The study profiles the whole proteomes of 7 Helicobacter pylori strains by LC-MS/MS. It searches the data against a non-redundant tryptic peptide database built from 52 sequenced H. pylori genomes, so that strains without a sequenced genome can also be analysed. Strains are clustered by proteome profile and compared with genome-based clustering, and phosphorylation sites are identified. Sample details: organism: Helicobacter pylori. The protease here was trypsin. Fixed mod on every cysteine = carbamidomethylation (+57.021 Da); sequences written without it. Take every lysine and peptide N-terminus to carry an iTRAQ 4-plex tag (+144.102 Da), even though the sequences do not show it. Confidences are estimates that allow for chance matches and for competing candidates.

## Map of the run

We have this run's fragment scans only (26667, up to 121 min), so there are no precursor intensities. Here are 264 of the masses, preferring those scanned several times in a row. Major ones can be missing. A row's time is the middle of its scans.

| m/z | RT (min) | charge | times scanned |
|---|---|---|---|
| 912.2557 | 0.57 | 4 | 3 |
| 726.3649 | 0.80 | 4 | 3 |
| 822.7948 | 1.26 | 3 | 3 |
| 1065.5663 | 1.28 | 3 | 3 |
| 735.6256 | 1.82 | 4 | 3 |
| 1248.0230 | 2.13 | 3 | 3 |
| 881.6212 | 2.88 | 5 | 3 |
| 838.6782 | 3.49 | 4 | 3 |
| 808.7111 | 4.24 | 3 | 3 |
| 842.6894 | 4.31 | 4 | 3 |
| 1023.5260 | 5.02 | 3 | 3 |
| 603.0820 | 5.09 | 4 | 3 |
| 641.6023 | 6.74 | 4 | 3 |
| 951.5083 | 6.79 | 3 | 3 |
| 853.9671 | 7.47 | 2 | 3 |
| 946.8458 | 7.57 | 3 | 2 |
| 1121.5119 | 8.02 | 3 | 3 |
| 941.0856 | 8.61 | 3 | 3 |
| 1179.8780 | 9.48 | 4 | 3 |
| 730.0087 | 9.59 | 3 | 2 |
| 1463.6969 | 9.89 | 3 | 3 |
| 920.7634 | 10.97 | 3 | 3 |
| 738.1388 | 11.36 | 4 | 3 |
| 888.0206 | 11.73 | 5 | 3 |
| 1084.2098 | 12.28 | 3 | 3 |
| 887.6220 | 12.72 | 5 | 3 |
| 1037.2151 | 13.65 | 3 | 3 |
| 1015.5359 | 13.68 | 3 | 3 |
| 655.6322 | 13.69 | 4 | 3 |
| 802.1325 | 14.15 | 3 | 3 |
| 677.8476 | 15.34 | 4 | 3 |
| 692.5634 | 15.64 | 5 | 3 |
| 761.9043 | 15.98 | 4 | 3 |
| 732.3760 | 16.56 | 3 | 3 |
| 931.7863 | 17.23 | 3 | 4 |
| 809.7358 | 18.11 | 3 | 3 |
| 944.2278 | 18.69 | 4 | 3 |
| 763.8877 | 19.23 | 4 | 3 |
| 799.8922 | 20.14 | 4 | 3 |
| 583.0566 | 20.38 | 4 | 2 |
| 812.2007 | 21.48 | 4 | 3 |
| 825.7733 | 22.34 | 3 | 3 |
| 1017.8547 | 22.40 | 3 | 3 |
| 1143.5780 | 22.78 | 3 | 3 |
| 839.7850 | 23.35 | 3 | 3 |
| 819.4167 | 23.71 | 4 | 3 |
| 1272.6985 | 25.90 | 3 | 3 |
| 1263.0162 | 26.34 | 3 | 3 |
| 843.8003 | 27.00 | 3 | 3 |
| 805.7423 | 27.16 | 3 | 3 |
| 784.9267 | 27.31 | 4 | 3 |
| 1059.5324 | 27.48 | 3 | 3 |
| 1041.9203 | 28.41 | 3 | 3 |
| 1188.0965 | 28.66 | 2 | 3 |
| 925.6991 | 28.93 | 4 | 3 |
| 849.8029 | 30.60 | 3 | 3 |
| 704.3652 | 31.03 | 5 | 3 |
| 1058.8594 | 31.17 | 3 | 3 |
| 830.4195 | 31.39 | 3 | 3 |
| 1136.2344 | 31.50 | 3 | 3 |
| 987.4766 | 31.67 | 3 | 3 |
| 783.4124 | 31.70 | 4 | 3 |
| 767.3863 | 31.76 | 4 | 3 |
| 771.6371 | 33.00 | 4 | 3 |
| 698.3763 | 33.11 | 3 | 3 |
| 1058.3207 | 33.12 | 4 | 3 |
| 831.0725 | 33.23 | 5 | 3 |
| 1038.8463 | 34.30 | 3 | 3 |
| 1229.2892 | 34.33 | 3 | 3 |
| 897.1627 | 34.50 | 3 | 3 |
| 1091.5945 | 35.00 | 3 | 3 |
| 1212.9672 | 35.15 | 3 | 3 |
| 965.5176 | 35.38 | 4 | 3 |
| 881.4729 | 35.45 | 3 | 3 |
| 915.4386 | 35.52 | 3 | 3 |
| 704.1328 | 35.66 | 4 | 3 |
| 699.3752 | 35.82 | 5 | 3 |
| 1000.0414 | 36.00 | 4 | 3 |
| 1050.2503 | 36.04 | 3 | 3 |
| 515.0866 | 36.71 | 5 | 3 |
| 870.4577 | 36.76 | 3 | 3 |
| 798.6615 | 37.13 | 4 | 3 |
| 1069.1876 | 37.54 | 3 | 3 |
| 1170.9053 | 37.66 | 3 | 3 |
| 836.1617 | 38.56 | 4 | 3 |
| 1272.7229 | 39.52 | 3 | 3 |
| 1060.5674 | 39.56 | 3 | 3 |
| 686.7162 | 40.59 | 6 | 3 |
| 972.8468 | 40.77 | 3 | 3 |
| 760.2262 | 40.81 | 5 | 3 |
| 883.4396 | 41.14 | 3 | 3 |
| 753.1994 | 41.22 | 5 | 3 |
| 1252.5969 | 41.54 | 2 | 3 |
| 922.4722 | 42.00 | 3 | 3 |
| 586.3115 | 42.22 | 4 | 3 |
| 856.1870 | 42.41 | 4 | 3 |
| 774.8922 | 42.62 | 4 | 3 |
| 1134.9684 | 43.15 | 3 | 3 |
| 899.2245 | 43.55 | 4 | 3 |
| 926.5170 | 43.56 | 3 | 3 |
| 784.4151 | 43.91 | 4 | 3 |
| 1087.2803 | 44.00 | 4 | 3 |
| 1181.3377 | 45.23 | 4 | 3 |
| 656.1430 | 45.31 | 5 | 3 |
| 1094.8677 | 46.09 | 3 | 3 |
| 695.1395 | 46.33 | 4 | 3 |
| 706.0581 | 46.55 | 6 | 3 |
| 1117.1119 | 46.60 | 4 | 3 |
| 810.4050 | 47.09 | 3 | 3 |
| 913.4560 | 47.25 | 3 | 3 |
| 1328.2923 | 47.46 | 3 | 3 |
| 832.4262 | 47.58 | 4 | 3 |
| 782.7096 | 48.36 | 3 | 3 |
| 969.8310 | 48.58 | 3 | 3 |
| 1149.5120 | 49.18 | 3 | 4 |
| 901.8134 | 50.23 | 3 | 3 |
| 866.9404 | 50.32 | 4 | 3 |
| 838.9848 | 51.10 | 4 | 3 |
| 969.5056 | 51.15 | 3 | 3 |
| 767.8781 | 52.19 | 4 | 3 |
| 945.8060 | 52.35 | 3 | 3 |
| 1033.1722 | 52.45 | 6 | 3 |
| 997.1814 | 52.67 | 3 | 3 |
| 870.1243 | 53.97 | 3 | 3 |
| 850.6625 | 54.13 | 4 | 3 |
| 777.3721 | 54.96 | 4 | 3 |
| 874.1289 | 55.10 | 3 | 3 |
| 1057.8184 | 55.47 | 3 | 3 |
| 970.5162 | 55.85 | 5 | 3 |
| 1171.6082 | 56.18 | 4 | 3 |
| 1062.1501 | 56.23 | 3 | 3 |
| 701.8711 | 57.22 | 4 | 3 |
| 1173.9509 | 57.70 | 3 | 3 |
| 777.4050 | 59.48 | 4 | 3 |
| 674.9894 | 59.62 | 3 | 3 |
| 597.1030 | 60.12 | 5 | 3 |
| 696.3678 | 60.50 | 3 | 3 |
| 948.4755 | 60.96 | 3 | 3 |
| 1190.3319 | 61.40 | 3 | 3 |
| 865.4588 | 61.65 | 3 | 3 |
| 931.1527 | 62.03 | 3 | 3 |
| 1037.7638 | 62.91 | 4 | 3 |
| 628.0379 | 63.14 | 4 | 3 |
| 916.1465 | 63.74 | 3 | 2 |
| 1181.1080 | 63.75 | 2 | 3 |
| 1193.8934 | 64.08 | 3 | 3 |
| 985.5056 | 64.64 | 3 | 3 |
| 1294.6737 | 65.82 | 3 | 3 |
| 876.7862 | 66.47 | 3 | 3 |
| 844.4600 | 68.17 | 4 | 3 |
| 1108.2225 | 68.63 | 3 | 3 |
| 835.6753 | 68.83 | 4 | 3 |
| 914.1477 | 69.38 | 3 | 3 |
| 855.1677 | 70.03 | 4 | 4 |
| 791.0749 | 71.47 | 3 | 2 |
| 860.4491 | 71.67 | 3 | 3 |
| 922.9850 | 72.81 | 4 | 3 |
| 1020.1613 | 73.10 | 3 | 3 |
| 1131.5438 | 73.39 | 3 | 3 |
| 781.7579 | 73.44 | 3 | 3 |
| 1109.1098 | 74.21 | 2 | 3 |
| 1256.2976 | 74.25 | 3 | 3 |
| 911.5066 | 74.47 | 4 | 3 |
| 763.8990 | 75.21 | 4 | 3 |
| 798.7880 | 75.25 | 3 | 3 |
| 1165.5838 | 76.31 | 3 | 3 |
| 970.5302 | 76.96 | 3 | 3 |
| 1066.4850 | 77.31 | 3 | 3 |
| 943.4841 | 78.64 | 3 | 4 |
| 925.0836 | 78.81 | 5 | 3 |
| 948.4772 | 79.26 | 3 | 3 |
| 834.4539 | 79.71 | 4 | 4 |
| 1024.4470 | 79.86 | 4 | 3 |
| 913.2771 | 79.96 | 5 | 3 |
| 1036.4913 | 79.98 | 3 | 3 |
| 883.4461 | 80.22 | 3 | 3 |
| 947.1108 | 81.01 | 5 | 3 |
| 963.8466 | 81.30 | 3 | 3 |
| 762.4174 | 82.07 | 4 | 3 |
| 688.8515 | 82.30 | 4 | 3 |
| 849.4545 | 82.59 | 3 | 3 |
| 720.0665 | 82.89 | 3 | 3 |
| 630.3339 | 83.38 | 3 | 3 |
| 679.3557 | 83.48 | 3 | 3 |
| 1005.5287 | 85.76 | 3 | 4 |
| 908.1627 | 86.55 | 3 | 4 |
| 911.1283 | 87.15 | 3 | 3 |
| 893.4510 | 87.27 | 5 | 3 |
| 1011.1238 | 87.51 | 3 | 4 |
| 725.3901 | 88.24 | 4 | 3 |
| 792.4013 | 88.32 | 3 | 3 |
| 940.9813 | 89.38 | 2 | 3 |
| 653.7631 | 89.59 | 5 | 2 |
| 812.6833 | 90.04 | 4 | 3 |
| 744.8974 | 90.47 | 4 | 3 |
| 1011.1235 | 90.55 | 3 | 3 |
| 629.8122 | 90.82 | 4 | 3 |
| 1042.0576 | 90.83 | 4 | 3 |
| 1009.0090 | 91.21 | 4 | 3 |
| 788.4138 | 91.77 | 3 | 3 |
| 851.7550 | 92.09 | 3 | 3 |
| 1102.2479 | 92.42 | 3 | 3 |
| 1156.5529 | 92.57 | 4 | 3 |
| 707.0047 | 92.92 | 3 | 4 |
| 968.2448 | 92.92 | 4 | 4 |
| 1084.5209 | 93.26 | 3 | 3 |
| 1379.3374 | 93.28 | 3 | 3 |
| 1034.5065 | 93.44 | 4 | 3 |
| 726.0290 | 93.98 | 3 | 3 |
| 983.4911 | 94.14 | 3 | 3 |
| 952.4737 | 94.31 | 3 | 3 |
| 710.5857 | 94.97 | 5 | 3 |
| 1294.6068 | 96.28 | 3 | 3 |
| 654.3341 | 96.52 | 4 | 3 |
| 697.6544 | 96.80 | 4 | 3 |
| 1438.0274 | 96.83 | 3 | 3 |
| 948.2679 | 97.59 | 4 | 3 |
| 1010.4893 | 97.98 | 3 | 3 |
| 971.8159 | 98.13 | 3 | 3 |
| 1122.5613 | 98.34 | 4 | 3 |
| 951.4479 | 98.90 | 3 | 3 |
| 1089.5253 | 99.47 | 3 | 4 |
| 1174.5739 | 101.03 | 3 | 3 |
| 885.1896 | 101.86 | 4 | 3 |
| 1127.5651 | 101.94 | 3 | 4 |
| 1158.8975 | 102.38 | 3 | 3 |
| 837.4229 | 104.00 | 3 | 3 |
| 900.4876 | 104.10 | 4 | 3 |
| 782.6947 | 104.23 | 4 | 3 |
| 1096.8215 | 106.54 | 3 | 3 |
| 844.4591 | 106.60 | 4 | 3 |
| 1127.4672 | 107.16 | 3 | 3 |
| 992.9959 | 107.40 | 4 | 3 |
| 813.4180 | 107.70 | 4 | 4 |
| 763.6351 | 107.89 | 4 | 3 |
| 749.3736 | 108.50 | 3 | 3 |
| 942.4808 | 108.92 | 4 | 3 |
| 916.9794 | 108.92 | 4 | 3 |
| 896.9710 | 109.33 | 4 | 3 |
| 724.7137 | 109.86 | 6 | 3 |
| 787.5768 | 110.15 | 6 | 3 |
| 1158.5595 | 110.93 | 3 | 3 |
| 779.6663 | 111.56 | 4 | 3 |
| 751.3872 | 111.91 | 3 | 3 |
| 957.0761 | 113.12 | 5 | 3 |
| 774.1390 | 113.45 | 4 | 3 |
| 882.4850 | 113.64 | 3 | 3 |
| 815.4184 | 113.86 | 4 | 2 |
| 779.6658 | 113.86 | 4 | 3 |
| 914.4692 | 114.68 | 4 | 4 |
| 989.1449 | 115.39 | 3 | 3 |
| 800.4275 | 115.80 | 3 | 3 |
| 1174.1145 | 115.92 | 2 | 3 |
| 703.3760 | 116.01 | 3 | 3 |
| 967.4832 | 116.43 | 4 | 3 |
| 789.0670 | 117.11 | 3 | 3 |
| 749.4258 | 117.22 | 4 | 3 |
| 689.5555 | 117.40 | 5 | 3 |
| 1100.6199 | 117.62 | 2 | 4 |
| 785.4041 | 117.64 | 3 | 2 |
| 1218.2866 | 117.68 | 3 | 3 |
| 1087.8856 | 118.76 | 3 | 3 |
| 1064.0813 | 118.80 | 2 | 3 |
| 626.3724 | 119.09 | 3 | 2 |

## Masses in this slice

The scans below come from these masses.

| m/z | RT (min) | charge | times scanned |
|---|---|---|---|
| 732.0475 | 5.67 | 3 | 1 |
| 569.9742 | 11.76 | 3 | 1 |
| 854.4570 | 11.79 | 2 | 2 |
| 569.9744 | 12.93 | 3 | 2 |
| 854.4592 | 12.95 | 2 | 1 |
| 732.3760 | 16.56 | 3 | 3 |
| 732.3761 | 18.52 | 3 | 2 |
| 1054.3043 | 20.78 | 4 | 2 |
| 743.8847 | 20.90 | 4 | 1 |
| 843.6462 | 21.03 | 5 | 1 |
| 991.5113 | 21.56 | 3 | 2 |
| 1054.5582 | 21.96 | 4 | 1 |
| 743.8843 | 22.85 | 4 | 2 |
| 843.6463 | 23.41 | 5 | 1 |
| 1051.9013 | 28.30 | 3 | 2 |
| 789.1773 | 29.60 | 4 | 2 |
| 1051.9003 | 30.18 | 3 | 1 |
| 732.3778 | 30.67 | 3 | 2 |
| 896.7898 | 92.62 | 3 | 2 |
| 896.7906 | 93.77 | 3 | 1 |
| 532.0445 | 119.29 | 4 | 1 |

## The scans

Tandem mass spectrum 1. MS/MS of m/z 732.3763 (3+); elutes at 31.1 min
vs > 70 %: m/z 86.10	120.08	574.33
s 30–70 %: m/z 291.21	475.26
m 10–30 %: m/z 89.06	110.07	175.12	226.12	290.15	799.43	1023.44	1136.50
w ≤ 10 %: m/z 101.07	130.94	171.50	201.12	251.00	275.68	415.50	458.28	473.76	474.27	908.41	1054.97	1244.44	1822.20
Call: TTQVPQFILDDFIQN(+0.98)DR (95%)
Ion assignments: y1 at 175.12 | y2 at 290.15 | y7 at 908.41 | y8 at 1023.44 | y9 at 1136.50 | b3 at 475.26 | b4 at 574.33 | b6 at 799.43 | int PQ at 226.12 | imm(L/I) at 86.10 | imm(Q) at 101.07 | imm(F) at 120.08

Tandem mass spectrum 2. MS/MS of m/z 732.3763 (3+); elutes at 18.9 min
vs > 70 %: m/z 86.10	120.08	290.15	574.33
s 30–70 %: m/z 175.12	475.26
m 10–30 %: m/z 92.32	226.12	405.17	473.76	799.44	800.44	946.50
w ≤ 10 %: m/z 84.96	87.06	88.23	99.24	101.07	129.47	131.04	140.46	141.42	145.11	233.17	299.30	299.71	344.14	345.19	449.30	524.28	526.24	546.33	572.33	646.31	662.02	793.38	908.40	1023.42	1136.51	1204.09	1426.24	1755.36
Same precursor as scan 1, but 12 min earlier. The peaks in common include that scan's b3, b4, b6, y1, y2, y7, y8 and y9.
Call: TTQVPQFILDDFIQN(+0.98)DR (99%)
Ion assignments: y1 at 175.12 | y2 at 290.15 | y3 at 405.17 | y5 at 646.31 | y6 at 793.38 | y7 at 908.40 | y8 at 1023.42 | y9 at 1136.51 | b3 at 475.26 | b4 at 574.33 | b6 at 799.44 | b7 at 946.50 | a4 at 546.33 | int PQ at 226.12 | int LDD at 344.14 | imm(L/I) at 86.10 | imm(Q) at 101.07 | imm(F) at 120.08 | b6 isotope at 800.44

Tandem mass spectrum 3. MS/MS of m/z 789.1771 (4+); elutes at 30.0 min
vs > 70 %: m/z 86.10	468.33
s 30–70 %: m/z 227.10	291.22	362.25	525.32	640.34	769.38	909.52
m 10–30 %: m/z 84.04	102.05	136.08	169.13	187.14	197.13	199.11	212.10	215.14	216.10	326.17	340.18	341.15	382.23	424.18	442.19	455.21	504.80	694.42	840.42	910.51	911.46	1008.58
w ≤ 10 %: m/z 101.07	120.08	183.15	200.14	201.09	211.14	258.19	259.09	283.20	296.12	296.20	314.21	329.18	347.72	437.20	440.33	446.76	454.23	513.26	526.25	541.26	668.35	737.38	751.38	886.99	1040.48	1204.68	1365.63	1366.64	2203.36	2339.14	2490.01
Call: LPIPESQVITINPELPVEEAAEDYAK (90%)
Ion assignments: y1 at 291.22 | y2 at 362.25 | y3 at 525.32 | y4 at 640.34 | y5 at 769.38 | y6 at 840.42 | y7 at 911.46 | b1 at 258.19 | b3 at 468.33 | b5 at 694.42 | b7 at 909.52 | b8 at 1008.58 | y5-H2O at 751.38 | a3 at 440.33 | int PV-CO at 169.13 | int PI-CO at 183.15 | int IT-CO at 187.14 | int PV at 197.13 | int PE-CO at 199.11 | int EA at 201.09 | int PI at 211.14 | int NP at 212.10 | int IT at 215.14 | int SQ at 216.10 | int PE at 227.10 | int EE at 259.09 | int VIT-H2O at 296.20 | int VIT at 314.21 | int PVE at 326.17 | int TIN at 329.18 | int IPE at 340.18 | int NPE at 341.15 | int PESQ at 442.19 | int INPE at 454.23 | int PVEE at 455.21 | int PVEEA at 526.25 | int PESQV at 541.26 | imm(E-H2O) at 84.04 | imm(L/I) at 86.10 | imm(Q) at 101.07 | imm(E) at 102.05 | imm(Y) at 136.08

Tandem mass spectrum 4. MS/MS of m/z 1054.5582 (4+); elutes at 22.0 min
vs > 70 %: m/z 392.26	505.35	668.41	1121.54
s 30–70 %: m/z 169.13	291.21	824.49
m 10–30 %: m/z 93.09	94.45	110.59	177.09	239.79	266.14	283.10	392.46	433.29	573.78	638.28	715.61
Call: REDYFGITNLVEHPAQLNPPVDNDTPVTLGVYLTK with an M+1 precursor (40%); REDYFGITNLVEHPAQLNPPVDN(+0.98)DTPVTLGVYLTK (5%); REDYFGITNLVEHPAQLN(+0.98)PPVDNDTPVTLGVYLTK (5%); REDYFGITN(+0.98)LVEHPAQLNPPVDNDTPVTLGVYLTK (5%)
Ion assignments, taking the likeliest candidate: y1 at 291.21 | y2 at 392.26 | y3 at 505.35 | y4 at 668.41 | y6 at 824.49 | int PPVDND at 638.28

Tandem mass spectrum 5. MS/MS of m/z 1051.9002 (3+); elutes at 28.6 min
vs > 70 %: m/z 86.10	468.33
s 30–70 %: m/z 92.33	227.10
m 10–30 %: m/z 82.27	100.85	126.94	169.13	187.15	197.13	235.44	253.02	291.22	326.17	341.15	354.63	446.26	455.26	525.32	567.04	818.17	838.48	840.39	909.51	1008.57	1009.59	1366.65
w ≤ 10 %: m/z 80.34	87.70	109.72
The same neutral mass as scan 3, at another charge. The peaks in common include that scan's b3, b7, b8, y1 and y3.
Call: LPIPESQVITINPELPVEEAAEDYAK (60%)
Ion assignments: y1 at 291.22 | y3 at 525.32 | b3 at 468.33 | b7 at 909.51 | b8 at 1008.57 | int PVE at 326.17 | int NPE at 341.15 | imm(L/I) at 86.10

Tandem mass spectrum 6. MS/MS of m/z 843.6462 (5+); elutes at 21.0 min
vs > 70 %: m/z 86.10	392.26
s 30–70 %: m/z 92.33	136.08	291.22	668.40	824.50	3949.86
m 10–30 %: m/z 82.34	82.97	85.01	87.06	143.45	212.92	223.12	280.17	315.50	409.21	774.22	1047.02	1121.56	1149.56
Call: REDYFGITNLVEHPAQLNPPVDNDTPVTLGVYLTK (60%)
Ion assignments: y1 at 291.22 | y2 at 392.26 | y4 at 668.40 | y6 at 824.50 | b18²⁺ at 1121.56 | int PPVD at 409.21 | imm(L/I) at 86.10 | imm(N) at 87.06 | imm(Y) at 136.08

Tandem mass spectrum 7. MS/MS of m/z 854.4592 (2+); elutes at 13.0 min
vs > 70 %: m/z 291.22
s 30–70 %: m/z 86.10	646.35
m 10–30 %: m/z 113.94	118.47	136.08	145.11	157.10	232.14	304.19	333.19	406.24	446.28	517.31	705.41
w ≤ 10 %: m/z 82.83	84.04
Call: STLAEIEDWLDK (99%)
Ion assignments: y1 at 291.22 | y2 at 406.24 | y4 at 705.41 | b1 at 232.14 | b2 at 333.19 | b3 at 446.28 | b4 at 517.31 | b5 at 646.35 | imm(E-H2O) at 84.04 | imm(L/I) at 86.10

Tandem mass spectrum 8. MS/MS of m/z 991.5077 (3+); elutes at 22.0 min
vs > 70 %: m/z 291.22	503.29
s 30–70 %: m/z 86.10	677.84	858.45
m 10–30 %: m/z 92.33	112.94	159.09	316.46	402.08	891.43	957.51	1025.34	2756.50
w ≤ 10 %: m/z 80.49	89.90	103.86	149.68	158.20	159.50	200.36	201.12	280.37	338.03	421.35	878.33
Call: IMRPTDVPDQGLLCDLLWSDPDK (60%)
Ion assignments: y1 at 291.22 | y3 at 503.29 | y6 at 891.43 | b6 at 858.45 | b7 at 957.51 | b11²⁺ at 677.84 | imm(L/I) at 86.10 | imm(W) at 159.09

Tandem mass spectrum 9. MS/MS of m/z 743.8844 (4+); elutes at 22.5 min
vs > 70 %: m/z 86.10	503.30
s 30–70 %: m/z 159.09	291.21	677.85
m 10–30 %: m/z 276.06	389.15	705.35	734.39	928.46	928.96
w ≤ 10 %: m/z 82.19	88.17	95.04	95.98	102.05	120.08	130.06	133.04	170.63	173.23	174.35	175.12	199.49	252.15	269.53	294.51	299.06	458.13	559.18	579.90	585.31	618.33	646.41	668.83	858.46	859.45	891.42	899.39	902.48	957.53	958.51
Call: IMRPTDVPDQGLLCDLLWSDPDK (99%)
Ion assignments: y1 at 291.21 | y3 at 503.30 | y3²⁺ at 252.15 | y4 at 618.33 | y5 at 705.35 | y6 at 891.42 | b6 at 858.46 | b7 at 957.53 | b9²⁺ at 585.31 | b11²⁺ at 677.85 | b12²⁺ at 734.39 | b15²⁺ at 928.46 | b11-H2O²⁺ at 668.83 | int CD at 276.06 | int LCD at 389.15 | imm(L/I) at 86.10 | imm(C(cam)) at 133.04 | imm(W) at 159.09 | b15²⁺ isotope at 928.96

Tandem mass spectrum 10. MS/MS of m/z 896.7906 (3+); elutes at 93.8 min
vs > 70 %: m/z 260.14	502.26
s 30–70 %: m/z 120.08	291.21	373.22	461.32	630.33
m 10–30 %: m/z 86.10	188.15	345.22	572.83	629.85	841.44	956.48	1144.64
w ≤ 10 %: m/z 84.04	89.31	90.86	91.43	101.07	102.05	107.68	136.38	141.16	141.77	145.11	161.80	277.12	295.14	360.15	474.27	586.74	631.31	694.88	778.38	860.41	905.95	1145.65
Call: DIEQFTEFFENPAFRPDGLK (99%)
Ion assignments: y1 at 291.21 | y3 at 461.32 | y9²⁺ at 572.83 | y10²⁺ at 629.85 | y13²⁺ at 841.44 | y14²⁺ at 905.95 | y15²⁺ at 956.48 | b1 at 260.14 | b2 at 373.22 | b3 at 502.26 | b4 at 630.33 | b6-H2O at 860.41 | a2 at 345.22 | a3 at 474.27 | int EF at 277.12 | int FF at 295.14 | imm(E-H2O) at 84.04 | imm(L/I) at 86.10 | imm(Q) at 101.07 | imm(E) at 102.05 | imm(F) at 120.08

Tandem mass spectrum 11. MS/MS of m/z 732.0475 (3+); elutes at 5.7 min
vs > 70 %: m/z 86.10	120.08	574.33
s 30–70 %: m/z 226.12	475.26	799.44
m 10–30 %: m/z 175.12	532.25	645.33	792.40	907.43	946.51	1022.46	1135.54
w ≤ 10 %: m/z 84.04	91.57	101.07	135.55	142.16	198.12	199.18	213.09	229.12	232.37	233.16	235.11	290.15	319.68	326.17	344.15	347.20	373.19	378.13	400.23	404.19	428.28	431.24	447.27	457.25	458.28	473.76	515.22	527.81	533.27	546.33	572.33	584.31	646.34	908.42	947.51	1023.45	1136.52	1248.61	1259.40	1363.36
Relative to scan 1, the neutral mass is about 0.99 Da lighter. Shared peaks include scan 1's b3, b4, b6, y1 and y2. Shifted by that mass: that scan's y7 to 907.43, y8 to 1022.46, y9 to 1135.54.
Call: TTQVPQFILDDFIQNDR (99%)
Ion assignments: y1 at 175.12 | y2 at 290.15 | y3 at 404.19 | y4 at 532.25 | y5 at 645.33 | y6 at 792.40 | y7 at 907.43 | y8 at 1022.46 | y9 at 1135.54 | y10 at 1248.61 | b2 at 347.20 | b3 at 475.26 | b4 at 574.33 | b6 at 799.44 | b7 at 946.51 | y4-NH3 at 515.22 | b3-H2O at 457.25 | a3 at 447.27 | a4 at 546.33 | int PQ-CO at 198.12 | int PQ at 226.12 | int LD at 229.12 | int LDD at 344.15 | int PQF at 373.19 | int DDF at 378.13 | imm(Q-NH3) at 84.04 | imm(L/I) at 86.10 | imm(Q) at 101.07 | imm(F) at 120.08

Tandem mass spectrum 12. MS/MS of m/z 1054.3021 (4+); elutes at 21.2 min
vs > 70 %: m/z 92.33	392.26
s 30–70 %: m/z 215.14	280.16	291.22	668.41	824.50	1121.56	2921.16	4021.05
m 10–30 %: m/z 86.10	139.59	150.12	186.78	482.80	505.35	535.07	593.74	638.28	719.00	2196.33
Call: REDYFGITNLVEHPAQLNPPVDNDTPVTLGVYLTK (60%)
Ion assignments: y1 at 291.22 | y2 at 392.26 | y3 at 505.35 | y4 at 668.41 | y6 at 824.50 | b18²⁺ at 1121.56 | int PPVDND at 638.28 | imm(L/I) at 86.10

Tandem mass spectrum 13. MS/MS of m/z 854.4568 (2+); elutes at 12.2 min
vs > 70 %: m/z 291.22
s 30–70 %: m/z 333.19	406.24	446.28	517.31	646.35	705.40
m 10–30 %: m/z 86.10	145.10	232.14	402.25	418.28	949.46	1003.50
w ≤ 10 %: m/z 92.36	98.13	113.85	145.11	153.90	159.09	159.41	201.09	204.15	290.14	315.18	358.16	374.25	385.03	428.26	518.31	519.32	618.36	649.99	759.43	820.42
Same precursor as scan 7. Recurring here: scan 7's b1, b2, b3, b4, b5, y1, y2 and y4.
Call: STLAEIEDWLDK (99%)
Ion assignments: y1 at 291.22 | y2 at 406.24 | y3 at 519.32 | y4 at 705.40 | y5 at 820.42 | y6 at 949.46 | b1 at 232.14 | b2 at 333.19 | b3 at 446.28 | b4 at 517.31 | b5 at 646.35 | b6 at 759.43 | b8 at 1003.50 | b2-H2O at 315.18 | b3-H2O at 428.26 | a1 at 204.15 | a3 at 418.28 | a5 at 618.36 | int AE at 201.09 | int IED at 358.16 | imm(L/I) at 86.10 | imm(W) at 159.09

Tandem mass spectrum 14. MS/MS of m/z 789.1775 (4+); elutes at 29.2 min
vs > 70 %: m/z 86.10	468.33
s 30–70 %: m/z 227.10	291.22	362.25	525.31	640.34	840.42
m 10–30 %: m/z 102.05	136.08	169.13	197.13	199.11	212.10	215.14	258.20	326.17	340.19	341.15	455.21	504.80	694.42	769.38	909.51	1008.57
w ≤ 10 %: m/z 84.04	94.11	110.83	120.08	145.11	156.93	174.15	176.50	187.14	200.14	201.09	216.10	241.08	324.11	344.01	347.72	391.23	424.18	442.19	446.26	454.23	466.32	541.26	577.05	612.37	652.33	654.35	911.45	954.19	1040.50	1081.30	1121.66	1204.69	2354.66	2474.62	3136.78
Same precursor as scan 3. Shared peaks include that scan's b8, y1, y2, y3, y4, y5, y6 and y7.
Call: LPIPESQVITINPELPVEEAAEDYAK (99%)
Ion assignments: y1 at 291.22 | y2 at 362.25 | y3 at 525.31 | y4 at 640.34 | y5 at 769.38 | y6 at 840.42 | y7 at 911.45 | y8 at 1040.50 | b1 at 258.20 | b3 at 468.33 | b5 at 694.42 | b7 at 909.51 | b8 at 1008.57 | b9 at 1121.66 | b10-H2O at 1204.69 | int PV-CO at 169.13 | int IT-CO at 187.14 | int PV at 197.13 | int PE-CO at 199.11 | int EA at 201.09 | int NP at 212.10 | int IT at 215.14 | int SQ at 216.10 | int PE at 227.10 | int PVE at 326.17 | int IPE at 340.19 | int NPE at 341.15 | int PESQ at 442.19 | int INPE at 454.23 | int PVEE at 455.21 | int PESQV at 541.26 | int PIPESQ at 652.33 | int PESQVI at 654.35 | imm(E-H2O) at 84.04 | imm(L/I) at 86.10 | imm(E) at 102.05 | imm(Y) at 136.08

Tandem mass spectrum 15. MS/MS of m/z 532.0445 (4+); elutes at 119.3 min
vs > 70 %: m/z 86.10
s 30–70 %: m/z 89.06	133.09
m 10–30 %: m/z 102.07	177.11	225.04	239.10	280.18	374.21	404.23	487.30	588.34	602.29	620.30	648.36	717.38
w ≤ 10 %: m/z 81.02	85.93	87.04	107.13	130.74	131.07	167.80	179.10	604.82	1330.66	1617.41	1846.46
Call: KSNYTLNGEELTLQAR (80%)
Ion assignments: y3 at 374.21 | y4 at 487.30 | y5 at 588.34 | b9²⁺ at 648.36 | imm(L/I) at 86.10

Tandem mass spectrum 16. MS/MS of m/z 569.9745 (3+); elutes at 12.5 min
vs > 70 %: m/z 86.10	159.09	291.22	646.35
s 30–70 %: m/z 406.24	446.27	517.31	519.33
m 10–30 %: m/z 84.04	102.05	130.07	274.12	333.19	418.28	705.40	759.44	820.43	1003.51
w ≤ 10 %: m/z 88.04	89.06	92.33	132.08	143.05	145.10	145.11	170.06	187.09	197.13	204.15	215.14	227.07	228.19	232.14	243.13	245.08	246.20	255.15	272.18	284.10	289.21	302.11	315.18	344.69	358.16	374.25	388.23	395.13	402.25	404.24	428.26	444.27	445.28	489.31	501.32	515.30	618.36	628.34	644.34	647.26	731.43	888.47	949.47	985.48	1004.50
The same neutral mass as scan 7, at another charge and at about the same time. Recurring here: scan 7's b1, b2, b3, b4, b5, y1, y2 and y4.
Call: STLAEIEDWLDK (99%)
Ion assignments: y1 at 291.22 | y2 at 406.24 | y3 at 519.33 | y4 at 705.40 | y5 at 820.43 | y6 at 949.47 | b1 at 232.14 | b2 at 333.19 | b3 at 446.27 | b4 at 517.31 | b5 at 646.35 | b6 at 759.44 | b7 at 888.47 | b8 at 1003.51 | y2-H2O at 388.23 | y3-H2O at 501.32 | y4-NH3²⁺ at 344.69 | b2-H2O at 315.18 | b3-H2O at 428.26 | b5-H2O at 628.34 | a1 at 204.15 | a3 at 418.28 | a4 at 489.31 | a5 at 618.36 | int TL-H2O at 197.13 | int TL at 215.14 | int ED-H2O at 227.07 | int EI at 243.13 | int ED at 245.08 | int DW-CO at 274.12 | int DW at 302.11 | int IED at 358.16 | imm(E-H2O) at 84.04 | imm(L/I) at 86.10 | imm(D) at 88.04 | imm(E) at 102.05 | imm(W) at 159.09

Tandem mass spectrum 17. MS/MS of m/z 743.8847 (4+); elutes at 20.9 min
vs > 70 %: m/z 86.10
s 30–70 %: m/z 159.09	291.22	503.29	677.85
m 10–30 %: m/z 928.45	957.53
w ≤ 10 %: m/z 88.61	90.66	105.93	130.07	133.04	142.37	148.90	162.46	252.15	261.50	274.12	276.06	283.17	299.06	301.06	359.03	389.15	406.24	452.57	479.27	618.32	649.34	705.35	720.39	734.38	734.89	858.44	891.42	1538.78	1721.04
Same precursor as scan 9, but 2 min earlier. Recurring here: scan 9's b12²⁺, b15²⁺, y1, y3, y3²⁺, y4, y5 and y6.
Call: IMRPTDVPDQGLLCDLLWSDPDK (99%)
Ion assignments: y1 at 291.22 | y2 at 406.24 | y3 at 503.29 | y3²⁺ at 252.15 | y4 at 618.32 | y5 at 705.35 | y6 at 891.42 | b7 at 957.53 | b7²⁺ at 479.27 | b10²⁺ at 649.34 | b11²⁺ at 677.85 | b12²⁺ at 734.38 | b15²⁺ at 928.45 | int LC at 274.12 | int CD at 276.06 | int LCD at 389.15 | imm(L/I) at 86.10 | imm(C(cam)) at 133.04 | imm(W) at 159.09 | b12²⁺ isotope at 734.89

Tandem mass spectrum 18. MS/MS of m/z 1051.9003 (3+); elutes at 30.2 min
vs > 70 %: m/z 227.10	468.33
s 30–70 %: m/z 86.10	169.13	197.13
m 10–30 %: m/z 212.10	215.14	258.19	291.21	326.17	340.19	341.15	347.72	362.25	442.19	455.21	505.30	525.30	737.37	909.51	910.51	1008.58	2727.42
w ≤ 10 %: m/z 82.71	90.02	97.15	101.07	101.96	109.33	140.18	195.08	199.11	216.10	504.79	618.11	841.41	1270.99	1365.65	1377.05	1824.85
Same neutral mass as scan 3, in a different charge state and at about the same time. Recurring here: that scan's b1, b3, b7, b8, y1 and y2.
Call: LPIPESQVITINPELPVEEAAEDYAK (90%)
Ion assignments: y1 at 291.21 | y2 at 362.25 | b1 at 258.19 | b3 at 468.33 | b7 at 909.51 | b8 at 1008.58 | int PVE at 326.17 | int IPE at 340.19 | int NPE at 341.15 | int PESQ at 442.19 | imm(L/I) at 86.10 | imm(Q) at 101.07

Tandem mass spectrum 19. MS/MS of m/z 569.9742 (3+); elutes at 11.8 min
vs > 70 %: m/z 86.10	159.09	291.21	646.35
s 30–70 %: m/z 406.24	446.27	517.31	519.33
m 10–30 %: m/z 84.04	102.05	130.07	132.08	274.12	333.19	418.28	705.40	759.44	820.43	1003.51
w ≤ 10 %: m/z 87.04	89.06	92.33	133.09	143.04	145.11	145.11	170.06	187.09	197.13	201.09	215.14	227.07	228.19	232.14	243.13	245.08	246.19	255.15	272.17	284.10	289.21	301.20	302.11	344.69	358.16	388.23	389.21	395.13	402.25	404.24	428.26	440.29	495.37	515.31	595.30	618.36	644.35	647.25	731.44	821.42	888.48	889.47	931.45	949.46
Same precursor as scan 16. Shared peaks include scan 16's b7, b8, y1, y2, y3, y4, y5 and y6.
Call: STLAEIEDWLDK (99%)
Ion assignments: y1 at 291.21 | y2 at 406.24 | y3 at 519.33 | y4 at 705.40 | y5 at 820.43 | y6 at 949.46 | b1 at 232.14 | b2 at 333.19 | b3 at 446.27 | b4 at 517.31 | b5 at 646.35 | b6 at 759.44 | b7 at 888.48 | b8 at 1003.51 | y2-H2O at 388.23 | y2-NH3 at 389.21 | y4-NH3²⁺ at 344.69 | b3-H2O at 428.26 | a3 at 418.28 | a6 at 731.44 | int TL-H2O at 197.13 | int AE at 201.09 | int TL at 215.14 | int ED-H2O at 227.07 | int EI at 243.13 | int ED at 245.08 | int DW-CO at 274.12 | int DW at 302.11 | int IED at 358.16 | imm(E-H2O) at 84.04 | imm(L/I) at 86.10 | imm(E) at 102.05 | imm(W) at 159.09

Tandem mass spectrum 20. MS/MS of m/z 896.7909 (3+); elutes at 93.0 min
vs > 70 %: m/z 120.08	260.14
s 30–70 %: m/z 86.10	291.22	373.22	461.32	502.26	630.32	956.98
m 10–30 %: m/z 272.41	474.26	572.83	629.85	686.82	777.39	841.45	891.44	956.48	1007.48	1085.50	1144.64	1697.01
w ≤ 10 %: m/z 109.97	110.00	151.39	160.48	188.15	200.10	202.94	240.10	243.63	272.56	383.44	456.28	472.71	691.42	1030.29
The same precursor as scan 10. Shared peaks include scan 10's b3, b4, y1, y3, y9²⁺, y10²⁺, y13²⁺ and y15²⁺.
Call: DIEQFTEFFENPAFRPDGLK (99%)
Ion assignments: y1 at 291.22 | y3 at 461.32 | y9 at 1144.64 | y9²⁺ at 572.83 | y10²⁺ at 629.85 | y13²⁺ at 841.45 | y15²⁺ at 956.48 | b1 at 260.14 | b2 at 373.22 | b3 at 502.26 | b4 at 630.32 | b5 at 777.39 | b7 at 1007.48 | a3 at 474.26 | imm(L/I) at 86.10 | imm(F) at 120.08

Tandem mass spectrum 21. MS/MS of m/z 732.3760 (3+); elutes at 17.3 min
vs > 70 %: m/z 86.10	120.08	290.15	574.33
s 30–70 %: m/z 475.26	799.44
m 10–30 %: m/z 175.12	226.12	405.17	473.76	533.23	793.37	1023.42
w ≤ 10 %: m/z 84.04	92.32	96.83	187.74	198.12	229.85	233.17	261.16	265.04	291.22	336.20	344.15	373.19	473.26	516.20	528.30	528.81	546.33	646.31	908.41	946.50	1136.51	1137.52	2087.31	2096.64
Same precursor as scan 1, but 14 min earlier. The peaks in common include that scan's b3, b4, b6, y1, y2, y7, y8 and y9.
Call: TTQVPQFILDDFIQN(+0.98)DR (99%)
Ion assignments: y1 at 175.12 | y2 at 290.15 | y3 at 405.17 | y4 at 533.23 | y5 at 646.31 | y6 at 793.37 | y7 at 908.41 | y8 at 1023.42 | y9 at 1136.51 | b3 at 475.26 | b4 at 574.33 | b6 at 799.44 | b7 at 946.50 | y4-NH3 at 516.20 | a4 at 546.33 | int PQ-CO at 198.12 | int PQ at 226.12 | int FI-CO at 233.17 | int FI at 261.16 | int LDD at 344.15 | int PQF at 373.19 | imm(Q-NH3) at 84.04 | imm(L/I) at 86.10 | imm(F) at 120.08

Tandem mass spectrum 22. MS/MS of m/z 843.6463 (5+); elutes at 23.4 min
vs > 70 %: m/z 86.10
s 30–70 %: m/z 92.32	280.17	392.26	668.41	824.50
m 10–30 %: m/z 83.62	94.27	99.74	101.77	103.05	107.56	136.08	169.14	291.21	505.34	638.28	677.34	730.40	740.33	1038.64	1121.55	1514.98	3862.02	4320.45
Call: REDYFGITNLVEHPAQLNPPVDNDTPVTLGVYLTK (60%)
Ion assignments: y1 at 291.21 | y2 at 392.26 | y3 at 505.34 | y4 at 668.41 | y6 at 824.50 | y8 at 1038.64 | b10²⁺ at 677.34 | b18²⁺ at 1121.55 | int PPVDND at 638.28 | imm(L/I) at 86.10 | imm(Y) at 136.08

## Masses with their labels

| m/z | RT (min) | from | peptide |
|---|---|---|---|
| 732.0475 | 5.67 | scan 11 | TTQVPQFILDDFIQNDR |
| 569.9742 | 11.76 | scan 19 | STLAEIEDWLDK |
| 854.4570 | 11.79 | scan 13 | STLAEIEDWLDK |
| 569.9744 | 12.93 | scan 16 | STLAEIEDWLDK |
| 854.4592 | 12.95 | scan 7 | STLAEIEDWLDK |
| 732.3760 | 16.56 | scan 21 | TTQVPQFILDDFIQN(+0.98)DR |
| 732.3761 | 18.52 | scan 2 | TTQVPQFILDDFIQN(+0.98)DR |
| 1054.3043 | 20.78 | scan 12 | REDYFGITNLVEHPAQLNPPVDNDTPVTLGVYLTK (uncertain) |
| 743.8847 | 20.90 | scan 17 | IMRPTDVPDQGLLCDLLWSDPDK |
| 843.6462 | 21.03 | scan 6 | REDYFGITNLVEHPAQLNPPVDNDTPVTLGVYLTK (uncertain) |
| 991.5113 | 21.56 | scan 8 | IMRPTDVPDQGLLCDLLWSDPDK (uncertain) |
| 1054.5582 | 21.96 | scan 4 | REDYFGITNLVEHPAQLNPPVDNDTPVTLGVYLTK with an M+1 precursor (only a guess) |
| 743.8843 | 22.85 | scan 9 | IMRPTDVPDQGLLCDLLWSDPDK |
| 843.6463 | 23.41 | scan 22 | REDYFGITNLVEHPAQLNPPVDNDTPVTLGVYLTK (uncertain) |
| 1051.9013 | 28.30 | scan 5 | LPIPESQVITINPELPVEEAAEDYAK (uncertain) |
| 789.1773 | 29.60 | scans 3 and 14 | LPIPESQVITINPELPVEEAAEDYAK |
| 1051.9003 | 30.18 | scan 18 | LPIPESQVITINPELPVEEAAEDYAK |
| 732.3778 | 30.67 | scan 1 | TTQVPQFILDDFIQN(+0.98)DR |
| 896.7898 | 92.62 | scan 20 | DIEQFTEFFENPAFRPDGLK |
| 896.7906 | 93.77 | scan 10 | DIEQFTEFFENPAFRPDGLK |
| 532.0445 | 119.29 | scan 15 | KSNYTLNGEELTLQAR (uncertain) |